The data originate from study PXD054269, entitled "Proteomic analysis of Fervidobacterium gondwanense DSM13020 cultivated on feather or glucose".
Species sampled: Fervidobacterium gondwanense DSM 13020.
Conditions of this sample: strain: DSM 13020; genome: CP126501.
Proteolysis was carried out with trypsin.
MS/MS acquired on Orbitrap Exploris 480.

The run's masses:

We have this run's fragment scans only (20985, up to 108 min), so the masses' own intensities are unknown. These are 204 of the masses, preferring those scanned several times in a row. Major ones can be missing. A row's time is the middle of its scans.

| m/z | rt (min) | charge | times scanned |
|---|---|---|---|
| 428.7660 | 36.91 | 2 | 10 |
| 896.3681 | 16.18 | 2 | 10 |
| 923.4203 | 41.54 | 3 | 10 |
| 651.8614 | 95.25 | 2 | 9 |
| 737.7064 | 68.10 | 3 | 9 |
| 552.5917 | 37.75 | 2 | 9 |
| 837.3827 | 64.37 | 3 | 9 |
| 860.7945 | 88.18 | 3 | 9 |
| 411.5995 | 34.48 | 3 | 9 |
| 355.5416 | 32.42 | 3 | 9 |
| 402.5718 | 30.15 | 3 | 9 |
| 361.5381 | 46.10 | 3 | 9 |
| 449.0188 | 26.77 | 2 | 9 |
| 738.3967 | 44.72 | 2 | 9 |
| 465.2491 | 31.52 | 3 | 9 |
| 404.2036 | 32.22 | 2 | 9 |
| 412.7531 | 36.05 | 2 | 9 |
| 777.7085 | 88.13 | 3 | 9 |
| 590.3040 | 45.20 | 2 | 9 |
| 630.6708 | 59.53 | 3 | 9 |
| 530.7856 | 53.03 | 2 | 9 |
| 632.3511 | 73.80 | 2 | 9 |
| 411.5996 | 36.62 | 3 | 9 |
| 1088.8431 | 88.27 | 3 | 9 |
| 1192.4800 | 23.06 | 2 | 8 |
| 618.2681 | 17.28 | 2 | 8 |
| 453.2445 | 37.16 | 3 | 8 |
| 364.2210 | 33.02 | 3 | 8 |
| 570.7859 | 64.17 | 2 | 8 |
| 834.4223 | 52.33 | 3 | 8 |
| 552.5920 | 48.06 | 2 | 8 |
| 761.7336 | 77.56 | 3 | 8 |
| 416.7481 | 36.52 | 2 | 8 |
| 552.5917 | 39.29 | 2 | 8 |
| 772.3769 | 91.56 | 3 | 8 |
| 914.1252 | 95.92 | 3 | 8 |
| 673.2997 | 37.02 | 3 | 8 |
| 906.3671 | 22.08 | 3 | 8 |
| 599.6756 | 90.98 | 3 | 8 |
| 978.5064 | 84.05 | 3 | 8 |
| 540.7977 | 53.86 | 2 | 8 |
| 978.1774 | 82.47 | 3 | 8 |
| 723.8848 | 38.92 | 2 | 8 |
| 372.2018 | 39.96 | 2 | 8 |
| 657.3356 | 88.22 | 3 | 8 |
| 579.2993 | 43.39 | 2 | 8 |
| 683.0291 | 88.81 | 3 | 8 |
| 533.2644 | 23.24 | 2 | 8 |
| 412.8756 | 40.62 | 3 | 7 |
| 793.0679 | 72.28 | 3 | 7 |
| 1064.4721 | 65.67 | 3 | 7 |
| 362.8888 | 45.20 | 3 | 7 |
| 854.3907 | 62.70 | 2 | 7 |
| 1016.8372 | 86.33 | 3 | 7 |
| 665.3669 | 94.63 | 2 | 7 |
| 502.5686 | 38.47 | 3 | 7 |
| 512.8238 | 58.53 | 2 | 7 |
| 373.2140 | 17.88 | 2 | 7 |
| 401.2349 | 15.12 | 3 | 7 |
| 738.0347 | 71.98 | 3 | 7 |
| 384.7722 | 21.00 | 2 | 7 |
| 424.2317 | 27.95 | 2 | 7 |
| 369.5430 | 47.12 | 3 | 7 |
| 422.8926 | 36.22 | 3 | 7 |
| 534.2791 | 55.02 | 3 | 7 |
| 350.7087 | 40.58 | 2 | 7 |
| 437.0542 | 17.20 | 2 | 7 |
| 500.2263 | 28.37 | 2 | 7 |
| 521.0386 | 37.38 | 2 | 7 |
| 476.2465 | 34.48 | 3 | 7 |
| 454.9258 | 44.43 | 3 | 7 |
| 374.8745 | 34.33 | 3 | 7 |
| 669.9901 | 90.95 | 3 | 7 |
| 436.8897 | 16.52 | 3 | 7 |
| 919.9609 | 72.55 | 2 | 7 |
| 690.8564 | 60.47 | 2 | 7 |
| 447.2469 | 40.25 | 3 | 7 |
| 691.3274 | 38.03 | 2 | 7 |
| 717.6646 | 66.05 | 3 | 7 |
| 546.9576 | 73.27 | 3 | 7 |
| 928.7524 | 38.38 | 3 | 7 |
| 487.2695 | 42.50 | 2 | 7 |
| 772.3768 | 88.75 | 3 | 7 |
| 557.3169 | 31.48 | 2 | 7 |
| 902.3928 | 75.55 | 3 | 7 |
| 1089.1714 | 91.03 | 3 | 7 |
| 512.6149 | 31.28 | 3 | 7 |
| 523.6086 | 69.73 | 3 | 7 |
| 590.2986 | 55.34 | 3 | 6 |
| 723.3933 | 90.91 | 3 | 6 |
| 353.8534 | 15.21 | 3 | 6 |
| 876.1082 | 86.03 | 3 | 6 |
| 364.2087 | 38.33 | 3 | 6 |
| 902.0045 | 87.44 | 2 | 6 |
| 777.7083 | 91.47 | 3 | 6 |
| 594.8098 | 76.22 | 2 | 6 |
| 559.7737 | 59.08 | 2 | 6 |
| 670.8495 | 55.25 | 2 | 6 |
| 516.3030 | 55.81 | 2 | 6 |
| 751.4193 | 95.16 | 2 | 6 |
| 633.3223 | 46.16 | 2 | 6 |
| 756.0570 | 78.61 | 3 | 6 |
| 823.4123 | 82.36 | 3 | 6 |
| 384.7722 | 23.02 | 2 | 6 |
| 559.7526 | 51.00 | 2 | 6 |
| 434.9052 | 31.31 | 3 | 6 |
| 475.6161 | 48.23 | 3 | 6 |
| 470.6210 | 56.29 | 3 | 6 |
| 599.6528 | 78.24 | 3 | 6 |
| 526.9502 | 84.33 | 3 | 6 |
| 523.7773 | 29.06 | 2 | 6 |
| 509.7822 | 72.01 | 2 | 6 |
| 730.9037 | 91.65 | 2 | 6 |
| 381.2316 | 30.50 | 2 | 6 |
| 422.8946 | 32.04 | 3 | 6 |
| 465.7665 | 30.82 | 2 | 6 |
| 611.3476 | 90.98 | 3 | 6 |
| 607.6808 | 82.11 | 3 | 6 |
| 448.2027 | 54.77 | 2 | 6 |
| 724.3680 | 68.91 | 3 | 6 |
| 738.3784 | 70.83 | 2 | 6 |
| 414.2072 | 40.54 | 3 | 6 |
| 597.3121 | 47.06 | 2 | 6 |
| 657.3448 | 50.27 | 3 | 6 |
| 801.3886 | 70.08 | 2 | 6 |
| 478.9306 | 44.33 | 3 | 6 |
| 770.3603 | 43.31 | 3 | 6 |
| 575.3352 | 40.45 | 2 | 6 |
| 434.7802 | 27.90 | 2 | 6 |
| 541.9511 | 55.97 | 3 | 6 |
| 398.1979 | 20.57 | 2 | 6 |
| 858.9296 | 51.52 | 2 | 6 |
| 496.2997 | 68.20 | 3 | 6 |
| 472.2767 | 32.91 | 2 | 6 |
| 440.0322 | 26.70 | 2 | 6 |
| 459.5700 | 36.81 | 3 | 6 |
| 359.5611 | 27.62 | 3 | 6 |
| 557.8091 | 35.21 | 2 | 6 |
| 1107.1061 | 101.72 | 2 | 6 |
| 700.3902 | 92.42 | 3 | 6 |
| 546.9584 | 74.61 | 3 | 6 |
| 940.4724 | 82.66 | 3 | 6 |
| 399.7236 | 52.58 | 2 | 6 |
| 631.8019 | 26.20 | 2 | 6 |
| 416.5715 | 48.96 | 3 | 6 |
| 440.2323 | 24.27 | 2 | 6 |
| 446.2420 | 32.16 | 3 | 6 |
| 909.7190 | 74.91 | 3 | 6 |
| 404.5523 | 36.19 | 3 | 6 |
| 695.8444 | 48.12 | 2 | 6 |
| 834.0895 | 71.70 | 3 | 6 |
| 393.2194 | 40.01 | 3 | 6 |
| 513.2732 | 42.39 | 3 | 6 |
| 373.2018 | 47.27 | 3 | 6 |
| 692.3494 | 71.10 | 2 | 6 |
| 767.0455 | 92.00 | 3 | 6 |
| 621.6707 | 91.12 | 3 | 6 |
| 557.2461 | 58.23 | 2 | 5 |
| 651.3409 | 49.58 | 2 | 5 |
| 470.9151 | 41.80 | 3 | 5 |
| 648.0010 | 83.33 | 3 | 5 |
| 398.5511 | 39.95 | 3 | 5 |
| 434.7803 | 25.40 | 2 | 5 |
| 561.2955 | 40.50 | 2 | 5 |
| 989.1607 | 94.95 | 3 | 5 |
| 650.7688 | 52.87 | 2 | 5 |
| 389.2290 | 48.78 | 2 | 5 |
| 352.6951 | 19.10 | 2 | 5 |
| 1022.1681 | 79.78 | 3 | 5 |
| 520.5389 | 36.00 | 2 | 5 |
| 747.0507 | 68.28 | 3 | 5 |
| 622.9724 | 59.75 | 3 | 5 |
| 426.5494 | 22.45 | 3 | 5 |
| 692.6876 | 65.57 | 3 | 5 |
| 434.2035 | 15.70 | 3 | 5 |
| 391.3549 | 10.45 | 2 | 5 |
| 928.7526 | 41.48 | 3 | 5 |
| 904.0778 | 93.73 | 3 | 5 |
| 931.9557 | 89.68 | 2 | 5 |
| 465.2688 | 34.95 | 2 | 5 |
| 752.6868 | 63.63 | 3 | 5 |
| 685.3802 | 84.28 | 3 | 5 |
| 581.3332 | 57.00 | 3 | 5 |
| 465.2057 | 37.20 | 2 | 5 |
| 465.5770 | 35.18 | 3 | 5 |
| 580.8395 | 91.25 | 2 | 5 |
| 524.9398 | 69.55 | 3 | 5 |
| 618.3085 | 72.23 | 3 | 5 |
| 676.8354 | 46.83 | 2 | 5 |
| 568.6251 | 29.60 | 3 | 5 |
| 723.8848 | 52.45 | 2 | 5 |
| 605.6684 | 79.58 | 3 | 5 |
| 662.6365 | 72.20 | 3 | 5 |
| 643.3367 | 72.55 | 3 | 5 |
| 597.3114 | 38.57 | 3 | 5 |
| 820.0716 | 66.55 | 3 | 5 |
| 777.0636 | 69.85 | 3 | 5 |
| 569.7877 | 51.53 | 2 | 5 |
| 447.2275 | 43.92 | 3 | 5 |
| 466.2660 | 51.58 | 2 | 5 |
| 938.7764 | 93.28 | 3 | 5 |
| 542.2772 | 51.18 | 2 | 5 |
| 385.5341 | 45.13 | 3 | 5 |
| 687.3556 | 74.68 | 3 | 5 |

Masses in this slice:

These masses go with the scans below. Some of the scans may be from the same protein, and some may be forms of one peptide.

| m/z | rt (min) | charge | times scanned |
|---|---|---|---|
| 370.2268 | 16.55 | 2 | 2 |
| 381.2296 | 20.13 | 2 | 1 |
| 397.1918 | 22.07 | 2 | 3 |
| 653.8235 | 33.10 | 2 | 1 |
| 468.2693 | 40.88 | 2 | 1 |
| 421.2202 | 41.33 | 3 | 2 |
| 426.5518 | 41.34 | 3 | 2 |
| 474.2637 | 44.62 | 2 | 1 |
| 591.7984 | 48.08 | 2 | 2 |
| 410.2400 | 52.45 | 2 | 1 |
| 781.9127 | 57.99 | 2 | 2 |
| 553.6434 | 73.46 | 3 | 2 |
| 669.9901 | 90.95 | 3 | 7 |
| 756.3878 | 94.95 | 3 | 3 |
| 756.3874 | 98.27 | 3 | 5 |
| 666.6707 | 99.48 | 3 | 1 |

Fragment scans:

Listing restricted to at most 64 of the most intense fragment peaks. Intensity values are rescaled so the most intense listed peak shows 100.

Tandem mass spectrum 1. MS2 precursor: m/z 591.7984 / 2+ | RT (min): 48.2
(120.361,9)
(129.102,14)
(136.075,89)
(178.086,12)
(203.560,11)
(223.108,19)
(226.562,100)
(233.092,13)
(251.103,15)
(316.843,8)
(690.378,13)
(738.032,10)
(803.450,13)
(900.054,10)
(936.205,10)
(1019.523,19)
Assignment: YSEISDVIQ(deam)K 0.80; else something else 0.20
From: Carbohydrate ABC transporter substrate-binding protein, CUT1 family (SAMN02745226_00049, A0A1M7RR52), if the peptide is right
Assignments:
(120.361,9) ?
(129.102,14) y1-H2O
(136.075,89) Imm-Y
(178.086,12) ?
(203.560,11) ?
(223.108,19) a2
(226.562,100) ?
(233.092,13) b2-H2O
(251.103,15) b2
(316.843,8) ?
(690.378,13) y6
(738.032,10) ?
(803.450,13) y7
(900.054,10) ?
(936.205,10) ?
(1019.523,19) y9

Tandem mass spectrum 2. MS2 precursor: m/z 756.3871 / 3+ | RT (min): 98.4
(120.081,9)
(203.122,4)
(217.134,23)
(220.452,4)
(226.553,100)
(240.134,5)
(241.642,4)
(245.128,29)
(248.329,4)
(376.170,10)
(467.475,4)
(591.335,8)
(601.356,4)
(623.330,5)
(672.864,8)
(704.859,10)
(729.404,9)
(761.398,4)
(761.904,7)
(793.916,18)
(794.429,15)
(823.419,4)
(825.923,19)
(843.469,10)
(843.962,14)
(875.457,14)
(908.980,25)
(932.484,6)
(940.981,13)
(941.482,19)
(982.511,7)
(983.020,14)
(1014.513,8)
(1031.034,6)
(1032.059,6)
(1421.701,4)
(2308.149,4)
Assignment: AAPFMVELYGM(ox)FINAAPRPR 0.90
From: Carbohydrate ABC transporter substrate-binding protein, CUT1 family (SAMN02745226_00049, A0A1M7RR52)
Assignments:
(120.081,9) Imm-F
(203.122,4) ?
(217.134,23) ?
(220.452,4) ?
(226.553,100) ?
(240.134,5) b3
(241.642,4) ?
(245.128,29) ?
(248.329,4) ?
(376.170,10) internal-PFM
(467.475,4) ?
(591.335,8) ?
(601.356,4) ?
(623.330,5) y11(2+)
(672.864,8) y12-CH4SO(2+)
(704.859,10) y12(2+)
(729.404,9) y13-CH4SO(2+)
(761.398,4) y13(2+)
(761.904,7) y13(2+) iso1
(793.916,18) ?
(794.429,15) ?
(823.419,4) ?
(825.923,19) y14(2+)
(843.469,10) ?
(843.962,14) ?
(875.457,14) y15(2+)
(908.980,25) y16-CH4SO(2+)
(932.484,6) ?
(940.981,13) y16(2+)
(941.482,19) y16(2+) iso1
(982.511,7) y17-CH4SO(2+)
(983.020,14) y17-CH4SO(2+) iso1
(1014.513,8) y17(2+)
(1031.034,6) ?
(1032.059,6) ?
(1421.701,4) ?
(2308.149,4) ?

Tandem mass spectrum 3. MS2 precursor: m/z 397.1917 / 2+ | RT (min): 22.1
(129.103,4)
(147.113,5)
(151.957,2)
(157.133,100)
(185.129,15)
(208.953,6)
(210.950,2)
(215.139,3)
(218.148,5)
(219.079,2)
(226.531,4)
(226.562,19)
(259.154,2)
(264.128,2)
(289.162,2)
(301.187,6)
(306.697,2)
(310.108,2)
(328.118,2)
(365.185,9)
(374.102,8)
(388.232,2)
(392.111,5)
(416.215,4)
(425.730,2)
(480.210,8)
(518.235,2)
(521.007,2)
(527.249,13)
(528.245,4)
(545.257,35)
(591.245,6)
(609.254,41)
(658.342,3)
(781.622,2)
Assignment: AIEDM(ox)AK 0.99
From: Carbohydrate ABC transporter substrate-binding protein, CUT1 family (SAMN02745226_00049, A0A1M7RR52)
Assignments:
(129.103,4) y1-H2O
(147.113,5) y1
(151.957,2) ?
(157.133,100) a2
(185.129,15) b2
(208.953,6) ?
(210.950,2) ?
(215.139,3) ?
(218.148,5) y2
(219.079,2) internal-M(ox)A
(226.531,4) ?
(226.562,19) ?
(259.154,2) ?
(264.128,2) ?
(289.162,2) ?
(301.187,6) y3-CH4SO
(306.697,2) ?
(310.108,2) ?
(328.118,2) ?
(365.185,9) y3
(374.102,8) internal-EDM(ox)-H2O
(388.232,2) ?
(392.111,5) internal-EDM(ox)
(416.215,4) y4-CH4SO
(425.730,2) ?
(480.210,8) y4
(518.235,2) ?
(521.007,2) ?
(527.249,13) ?
(528.245,4) ?
(545.257,35) y5-CH4SO
(591.245,6) y5-H2O
(609.254,41) y5
(658.342,3) y6-CH4SO
(781.622,2) ?

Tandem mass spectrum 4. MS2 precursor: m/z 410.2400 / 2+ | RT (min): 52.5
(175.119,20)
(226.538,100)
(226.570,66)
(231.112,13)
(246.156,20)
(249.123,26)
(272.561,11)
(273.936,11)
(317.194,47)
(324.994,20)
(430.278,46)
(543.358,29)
Assignment: EFLLAAR 0.95
From: Alanine racemase (SAMN02745226_01068, A0A1M7SLW4)
Assignments:
(175.119,20) y1
(226.538,100) ?
(226.570,66) ?
(231.112,13) ?
(246.156,20) y2
(249.123,26) a2
(272.561,11) ?
(273.936,11) ?
(317.194,47) y3
(324.994,20) ?
(430.278,46) y4
(543.358,29) y5

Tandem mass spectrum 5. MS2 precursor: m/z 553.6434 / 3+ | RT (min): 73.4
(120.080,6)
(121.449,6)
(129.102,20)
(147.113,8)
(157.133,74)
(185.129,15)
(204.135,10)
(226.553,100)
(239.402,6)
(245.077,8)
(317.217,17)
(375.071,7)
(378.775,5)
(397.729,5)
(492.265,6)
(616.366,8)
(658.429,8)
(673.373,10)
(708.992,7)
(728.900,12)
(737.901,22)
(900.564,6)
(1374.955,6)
Assignment: AIEDMAKELNKVLGK 0.99
From: Carbohydrate ABC transporter substrate-binding protein, CUT1 family (SAMN02745226_00049, A0A1M7RR52)
Assignments:
(120.080,6) ?
(121.449,6) ?
(129.102,20) y1-H2O
(147.113,8) y1
(157.133,74) a2
(185.129,15) b2
(204.135,10) y2
(226.553,100) ?
(239.402,6) ?
(245.077,8) internal-ED
(317.217,17) y3
(375.071,7) ?
(378.775,5) ?
(397.729,5) ?
(492.265,6) ?
(616.366,8) ?
(658.429,8) y6
(673.373,10) y12(2+)
(708.992,7) ?
(728.900,12) y13-H2O(2+)
(737.901,22) y13(2+)
(900.564,6) y8
(1374.955,6) ?

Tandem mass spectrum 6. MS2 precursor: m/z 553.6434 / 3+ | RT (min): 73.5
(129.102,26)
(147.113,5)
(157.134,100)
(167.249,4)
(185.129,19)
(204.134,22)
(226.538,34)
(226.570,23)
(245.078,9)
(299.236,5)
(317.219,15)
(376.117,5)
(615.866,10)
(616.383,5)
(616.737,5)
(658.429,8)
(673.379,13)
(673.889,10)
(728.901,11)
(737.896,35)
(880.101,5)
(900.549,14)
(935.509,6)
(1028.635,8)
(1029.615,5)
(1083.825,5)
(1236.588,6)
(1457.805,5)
The same precursor as scan 5 and at about the same time. Recurring here: that scan's b2, y1, y2, y3, y6, y8, y12(2+) and y13(2+).
Assignment: AIEDMAKELNKVLGK 0.99
From: Carbohydrate ABC transporter substrate-binding protein, CUT1 family (SAMN02745226_00049, A0A1M7RR52)
Assignments:
(129.102,26) y1-H2O
(147.113,5) y1
(157.134,100) a2
(167.249,4) ?
(185.129,19) b2
(204.134,22) y2
(226.538,34) ?
(226.570,23) ?
(245.078,9) internal-ED
(299.236,5) ?
(317.219,15) y3
(376.117,5) internal-EDM
(615.866,10) y11(2+)
(616.383,5) ?
(616.737,5) ?
(658.429,8) y6
(673.379,13) y12(2+)
(673.889,10) ?
(728.901,11) y13-H2O(2+)
(737.896,35) y13(2+)
(880.101,5) ?
(900.549,14) y8
(935.509,6) ?
(1028.635,8) y9
(1029.615,5) ?
(1083.825,5) ?
(1236.588,6) ?
(1457.805,5) ?

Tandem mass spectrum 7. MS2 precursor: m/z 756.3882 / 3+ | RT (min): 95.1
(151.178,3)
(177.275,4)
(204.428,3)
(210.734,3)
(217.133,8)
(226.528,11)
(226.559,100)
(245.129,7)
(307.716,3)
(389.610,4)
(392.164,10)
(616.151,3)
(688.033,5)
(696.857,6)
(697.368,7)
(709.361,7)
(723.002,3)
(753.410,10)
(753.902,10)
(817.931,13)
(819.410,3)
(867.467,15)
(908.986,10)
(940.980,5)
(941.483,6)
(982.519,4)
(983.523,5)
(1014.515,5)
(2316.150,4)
Assignment: AAPFM(ox)VELYGMFINAAPRPR 0.90
From: Carbohydrate ABC transporter substrate-binding protein, CUT1 family (SAMN02745226_00049, A0A1M7RR52)
Assignments:
(151.178,3) ?
(177.275,4) ?
(204.428,3) ?
(210.734,3) ?
(217.133,8) ?
(226.528,11) ?
(226.559,100) ?
(245.129,7) ?
(307.716,3) ?
(389.610,4) ?
(392.164,10) ?
(616.151,3) ?
(688.033,5) ?
(696.857,6) y12(2+)
(697.368,7) ?
(709.361,7) ?
(723.002,3) ?
(753.410,10) y13(2+)
(753.902,10) ?
(817.931,13) y14(2+)
(819.410,3) ?
(867.467,15) y15(2+)
(908.986,10) y16-CH4SO(2+)
(940.980,5) y16(2+)
(941.483,6) y16(2+) iso1
(982.519,4) y17-CH4SO(2+)
(983.523,5) ?
(1014.515,5) y17(2+)
(2316.150,4) ?

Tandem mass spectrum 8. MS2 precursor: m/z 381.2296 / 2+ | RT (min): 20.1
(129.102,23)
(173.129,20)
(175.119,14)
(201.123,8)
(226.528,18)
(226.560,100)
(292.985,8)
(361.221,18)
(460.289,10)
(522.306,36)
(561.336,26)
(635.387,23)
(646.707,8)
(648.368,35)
Assignment: ISTVVSR 0.99
From: Isoaspartyl dipeptidase (SAMN02745226_01145, A0A1M7SQJ4)
Assignments:
(129.102,23) ?
(173.129,20) a2
(175.119,14) y1
(201.123,8) b2
(226.528,18) ?
(226.560,100) ?
(292.985,8) ?
(361.221,18) y3
(460.289,10) y4
(522.306,36) ?
(561.336,26) y5
(635.387,23) ?
(646.707,8) ?
(648.368,35) y6

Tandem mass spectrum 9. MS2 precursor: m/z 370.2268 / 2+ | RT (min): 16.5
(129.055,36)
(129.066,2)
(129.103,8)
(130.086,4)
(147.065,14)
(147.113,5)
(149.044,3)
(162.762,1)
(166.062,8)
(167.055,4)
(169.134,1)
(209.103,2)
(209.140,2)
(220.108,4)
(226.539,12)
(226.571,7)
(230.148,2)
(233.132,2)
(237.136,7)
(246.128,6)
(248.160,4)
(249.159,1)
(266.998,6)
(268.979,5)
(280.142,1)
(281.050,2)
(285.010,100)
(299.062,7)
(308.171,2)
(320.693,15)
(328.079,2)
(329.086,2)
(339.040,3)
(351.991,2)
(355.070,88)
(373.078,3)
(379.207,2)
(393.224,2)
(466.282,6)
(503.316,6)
Assignment: VHAALTK 0.85; else something else 0.15
From: Carbohydrate ABC transporter substrate-binding protein, CUT1 family (SAMN02745226_00049, A0A1M7RR52)
Assignments:
(129.055,36) ?
(129.066,2) ?
(129.103,8) y1-H2O
(130.086,4) y1-NH3
(147.065,14) ?
(147.113,5) y1
(149.044,3) ?
(162.762,1) ?
(166.062,8) ?
(167.055,4) ?
(169.134,1) ?
(209.103,2) ?
(209.140,2) a2
(220.108,4) ?
(226.539,12) ?
(226.571,7) ?
(230.148,2) y2-H2O
(233.132,2) ?
(237.136,7) b2
(246.128,6) ?
(248.160,4) y2
(249.159,1) ?
(266.998,6) ?
(268.979,5) ?
(280.142,1) ?
(281.050,2) ?
(285.010,100) ?
(299.062,7) ?
(308.171,2) b3
(320.693,15) y6(2+)
(328.079,2) ?
(329.086,2) ?
(339.040,3) ?
(351.991,2) ?
(355.070,88) ?
(373.078,3) ?
(379.207,2) b4
(393.224,2) ?
(466.282,6) ?
(503.316,6) y5

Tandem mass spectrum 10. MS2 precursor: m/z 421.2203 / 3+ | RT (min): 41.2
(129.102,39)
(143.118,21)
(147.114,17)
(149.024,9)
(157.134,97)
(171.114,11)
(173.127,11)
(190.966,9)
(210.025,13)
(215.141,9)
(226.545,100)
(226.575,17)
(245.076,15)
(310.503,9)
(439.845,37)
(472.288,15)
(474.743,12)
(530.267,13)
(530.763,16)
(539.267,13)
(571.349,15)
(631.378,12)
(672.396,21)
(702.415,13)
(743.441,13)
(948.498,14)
Compared with scan 5, the neutral mass is about 397.27 Da lighter. The peaks in common include that scan's y1. Shifted by that mass, divided by the ion's charge: that scan's y12(2+) to 474.743 (y8(2+) here), y13(2+) to 539.267 (y9(2+) here).
Assignment: AIEDMAKELNK 0.99
From: Carbohydrate ABC transporter substrate-binding protein, CUT1 family (SAMN02745226_00049, A0A1M7RR52)
Assignments:
(129.102,39) y1-H2O
(143.118,21) ?
(147.114,17) y1
(149.024,9) ?
(157.134,97) a2
(171.114,11) ?
(173.127,11) ?
(190.966,9) ?
(210.025,13) ?
(215.141,9) ?
(226.545,100) ?
(226.575,17) ?
(245.076,15) ?
(310.503,9) ?
(439.845,37) ?
(472.288,15) ?
(474.743,12) y8(2+)
(530.267,13) y9-H2O(2+)
(530.763,16) ?
(539.267,13) y9(2+)
(571.349,15) ?
(631.378,12) y5
(672.396,21) ?
(702.415,13) y6
(743.441,13) ?
(948.498,14) y8

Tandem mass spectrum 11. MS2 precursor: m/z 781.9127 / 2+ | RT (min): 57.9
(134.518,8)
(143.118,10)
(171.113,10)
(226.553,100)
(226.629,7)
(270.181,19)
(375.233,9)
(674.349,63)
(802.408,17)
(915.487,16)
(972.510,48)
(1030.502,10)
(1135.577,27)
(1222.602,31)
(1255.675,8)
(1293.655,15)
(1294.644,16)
Assignment: VGIASYGLQPSDTVR 0.99
From: Alanine racemase (SAMN02745226_01068, A0A1M7SLW4)
Assignments:
(134.518,8) ?
(143.118,10) internal-GI-CO
(171.113,10) internal-GI
(226.553,100) ?
(226.629,7) ?
(270.181,19) b3
(375.233,9) y3
(674.349,63) y6
(802.408,17) y7
(915.487,16) y8
(972.510,48) y9
(1030.502,10) ?
(1135.577,27) y10
(1222.602,31) y11
(1255.675,8) ?
(1293.655,15) y12
(1294.644,16) ?

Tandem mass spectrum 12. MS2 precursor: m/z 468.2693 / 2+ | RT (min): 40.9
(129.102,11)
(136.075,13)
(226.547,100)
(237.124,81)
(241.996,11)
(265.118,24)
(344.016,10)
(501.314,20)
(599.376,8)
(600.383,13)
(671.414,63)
Assignment: TYAVINVR 0.80; else YTAVVLNR 0.10
More than one sequence is compatible with the scan.
From: Alanine racemase (SAMN02745226_01068, A0A1M7SLW4), if the peptide is right
Assignments for the leading candidate:
(129.102,11) ?
(136.075,13) Imm-Y
(226.547,100) ?
(237.124,81) a2
(241.996,11) ?
(265.118,24) b2
(344.016,10) ?
(501.314,20) y4
(599.376,8) ?
(600.383,13) y5
(671.414,63) y6

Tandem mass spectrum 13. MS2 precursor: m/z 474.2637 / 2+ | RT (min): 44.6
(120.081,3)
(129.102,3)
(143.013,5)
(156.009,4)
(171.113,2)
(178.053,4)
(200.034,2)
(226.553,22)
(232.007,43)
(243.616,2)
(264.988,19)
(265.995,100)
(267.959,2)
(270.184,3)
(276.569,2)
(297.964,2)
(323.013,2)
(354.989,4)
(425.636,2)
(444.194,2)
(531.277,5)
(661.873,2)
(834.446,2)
Assignment: LGVFPSEAK 0.90
From: Alanine racemase (SAMN02745226_01068, A0A1M7SLW4)
Assignments:
(120.081,3) Imm-F
(129.102,3) y1-H2O
(143.013,5) ?
(156.009,4) ?
(171.113,2) b2
(178.053,4) ?
(200.034,2) ?
(226.553,22) ?
(232.007,43) ?
(243.616,2) ?
(264.988,19) ?
(265.995,100) ?
(267.959,2) ?
(270.184,3) b3
(276.569,2) ?
(297.964,2) ?
(323.013,2) ?
(354.989,4) ?
(425.636,2) ?
(444.194,2) ?
(531.277,5) y5
(661.873,2) ?
(834.446,2) y8

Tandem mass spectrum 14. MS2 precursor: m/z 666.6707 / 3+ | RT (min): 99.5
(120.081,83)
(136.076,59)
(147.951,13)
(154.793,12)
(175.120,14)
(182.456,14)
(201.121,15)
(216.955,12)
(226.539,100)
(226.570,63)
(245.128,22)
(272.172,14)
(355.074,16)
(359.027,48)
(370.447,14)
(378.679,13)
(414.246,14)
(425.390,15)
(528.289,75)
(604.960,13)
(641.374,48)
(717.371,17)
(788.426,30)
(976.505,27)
Assignment: AAPFMVELYGMFINAAPR 0.90
From: Carbohydrate ABC transporter substrate-binding protein, CUT1 family (SAMN02745226_00049, A0A1M7RR52)
Assignments:
(120.081,83) Imm-F
(136.076,59) Imm-Y
(147.951,13) ?
(154.793,12) ?
(175.120,14) y1
(182.456,14) ?
(201.121,15) ?
(216.955,12) ?
(226.539,100) ?
(226.570,63) ?
(245.128,22) internal-PF
(272.172,14) y2
(355.074,16) ?
(359.027,48) ?
(370.447,14) ?
(378.679,13) ?
(414.246,14) y4
(425.390,15) ?
(528.289,75) y5
(604.960,13) ?
(641.374,48) y6
(717.371,17) ?
(788.426,30) ?
(976.505,27) y9

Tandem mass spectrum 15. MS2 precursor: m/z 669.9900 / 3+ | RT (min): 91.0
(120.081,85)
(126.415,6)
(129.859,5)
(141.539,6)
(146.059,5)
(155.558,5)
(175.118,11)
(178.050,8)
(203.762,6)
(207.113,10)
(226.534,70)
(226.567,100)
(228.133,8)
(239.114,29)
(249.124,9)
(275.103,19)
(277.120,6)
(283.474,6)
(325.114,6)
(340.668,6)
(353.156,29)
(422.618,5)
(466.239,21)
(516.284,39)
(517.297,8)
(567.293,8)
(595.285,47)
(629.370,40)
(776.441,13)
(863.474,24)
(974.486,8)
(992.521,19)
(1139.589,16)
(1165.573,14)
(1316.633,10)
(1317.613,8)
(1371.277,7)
Assignment: unidentified

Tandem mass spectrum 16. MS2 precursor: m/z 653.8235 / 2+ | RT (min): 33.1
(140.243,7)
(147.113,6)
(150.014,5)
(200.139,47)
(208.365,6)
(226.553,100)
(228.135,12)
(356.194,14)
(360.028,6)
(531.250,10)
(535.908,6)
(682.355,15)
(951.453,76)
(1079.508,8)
Assignment: NIQPGDTVSYGR 0.85; else something else 0.15
From: Alanine racemase (SAMN02745226_01068, A0A1M7SLW4)
Assignments:
(140.243,7) ?
(147.113,6) ?
(150.014,5) ?
(200.139,47) a2
(208.365,6) ?
(226.553,100) ?
(228.135,12) b2
(356.194,14) b3
(360.028,6) ?
(531.250,10) y10-H2O(2+)
(535.908,6) ?
(682.355,15) y6
(951.453,76) y9
(1079.508,8) y10

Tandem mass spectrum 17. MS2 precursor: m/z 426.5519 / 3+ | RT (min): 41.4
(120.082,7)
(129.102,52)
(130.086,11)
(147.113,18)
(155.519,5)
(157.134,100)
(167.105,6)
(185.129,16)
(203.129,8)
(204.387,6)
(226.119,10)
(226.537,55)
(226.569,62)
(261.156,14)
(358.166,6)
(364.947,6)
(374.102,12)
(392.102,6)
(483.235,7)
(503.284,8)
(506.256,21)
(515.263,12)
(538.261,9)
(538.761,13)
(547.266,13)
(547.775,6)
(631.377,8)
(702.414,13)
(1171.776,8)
Relative to scan 10, this peptide measures about 15.99 Da heavier. Recurring here: that scan's y1, y5 and y6. Shifted by that mass, divided by the ion's charge: scan 10's y9(2+) to 547.266.
Assignment: AIEDM(ox)AKELNK 0.99
From: Carbohydrate ABC transporter substrate-binding protein, CUT1 family (SAMN02745226_00049, A0A1M7RR52)
Assignments:
(120.082,7) ?
(129.102,52) y1-H2O
(130.086,11) y1-NH3
(147.113,18) y1
(155.519,5) ?
(157.134,100) a2
(167.105,6) ?
(185.129,16) b2
(203.129,8) ?
(204.387,6) ?
(226.119,10) ?
(226.537,55) ?
(226.569,62) ?
(261.156,14) y2
(358.166,6) ?
(364.947,6) ?
(374.102,12) ?
(392.102,6) ?
(483.235,7) ?
(503.284,8) y4
(506.256,21) ?
(515.263,12) y9-CH4SO(2+)
(538.261,9) y9-H2O(2+)
(538.761,13) ?
(547.266,13) y9(2+)
(547.775,6) ?
(631.377,8) y5
(702.414,13) y6
(1171.776,8) ?

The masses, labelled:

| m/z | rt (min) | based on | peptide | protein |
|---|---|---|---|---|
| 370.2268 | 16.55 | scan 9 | VHAALTK | Carbohydrate ABC transporter substrate-binding protein, CUT1 family (A0A1M7RR52) |
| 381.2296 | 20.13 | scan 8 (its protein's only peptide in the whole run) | ISTVVSR | Isoaspartyl dipeptidase (A0A1M7SQJ4) (rests on one peptide) |
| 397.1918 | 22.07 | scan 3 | AIEDM(ox)AK | Carbohydrate ABC transporter substrate-binding protein, CUT1 family (A0A1M7RR52) |
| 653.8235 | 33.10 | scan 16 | NIQPGDTVSYGR | Alanine racemase (A0A1M7SLW4) |
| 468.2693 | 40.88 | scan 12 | TYAVINVR (uncertain) | Alanine racemase (A0A1M7SLW4), if the peptide is right |
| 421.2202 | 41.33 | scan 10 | AIEDMAKELNK | Carbohydrate ABC transporter substrate-binding protein, CUT1 family (A0A1M7RR52) |
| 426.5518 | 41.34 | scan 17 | AIEDM(ox)AKELNK | Carbohydrate ABC transporter substrate-binding protein, CUT1 family (A0A1M7RR52) |
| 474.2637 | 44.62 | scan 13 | LGVFPSEAK | Alanine racemase (A0A1M7SLW4) |
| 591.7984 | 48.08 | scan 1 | YSEISDVIQ(deam)K (uncertain) | Carbohydrate ABC transporter substrate-binding protein, CUT1 family (A0A1M7RR52), if the peptide is right |
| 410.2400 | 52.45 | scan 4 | EFLLAAR | Alanine racemase (A0A1M7SLW4) |
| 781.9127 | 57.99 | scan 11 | VGIASYGLQPSDTVR | Alanine racemase (A0A1M7SLW4) |
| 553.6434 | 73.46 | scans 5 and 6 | AIEDMAKELNKVLGK | Carbohydrate ABC transporter substrate-binding protein, CUT1 family (A0A1M7RR52) |
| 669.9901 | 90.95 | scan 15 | not assigned | - |
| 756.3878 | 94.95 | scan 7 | AAPFM(ox)VELYGMFINAAPRPR | Carbohydrate ABC transporter substrate-binding protein, CUT1 family (A0A1M7RR52) |
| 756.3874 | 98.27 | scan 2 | AAPFMVELYGM(ox)FINAAPRPR | Carbohydrate ABC transporter substrate-binding protein, CUT1 family (A0A1M7RR52) |
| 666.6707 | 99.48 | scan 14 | AAPFMVELYGMFINAAPR | Carbohydrate ABC transporter substrate-binding protein, CUT1 family (A0A1M7RR52) |

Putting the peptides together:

- Scans 2, 3, 5, 6, 7, 9, 10, 14 and 17: 6 peptides of Carbohydrate ABC transporter substrate-binding protein, CUT1 family (SAMN02745226_00049, A0A1M7RR52). These scans cover residues 353-372, 387-393 and 400-414 of its 414 residues. Scan 1 may belong here too.
- Scans 4, 11, 13 and 16: 4 peptides of Alanine racemase (SAMN02745226_01068, A0A1M7SLW4). These scans cover residues 131-146, 211-225 and 244-255 of its 364 residues. Scan 12 may belong here too.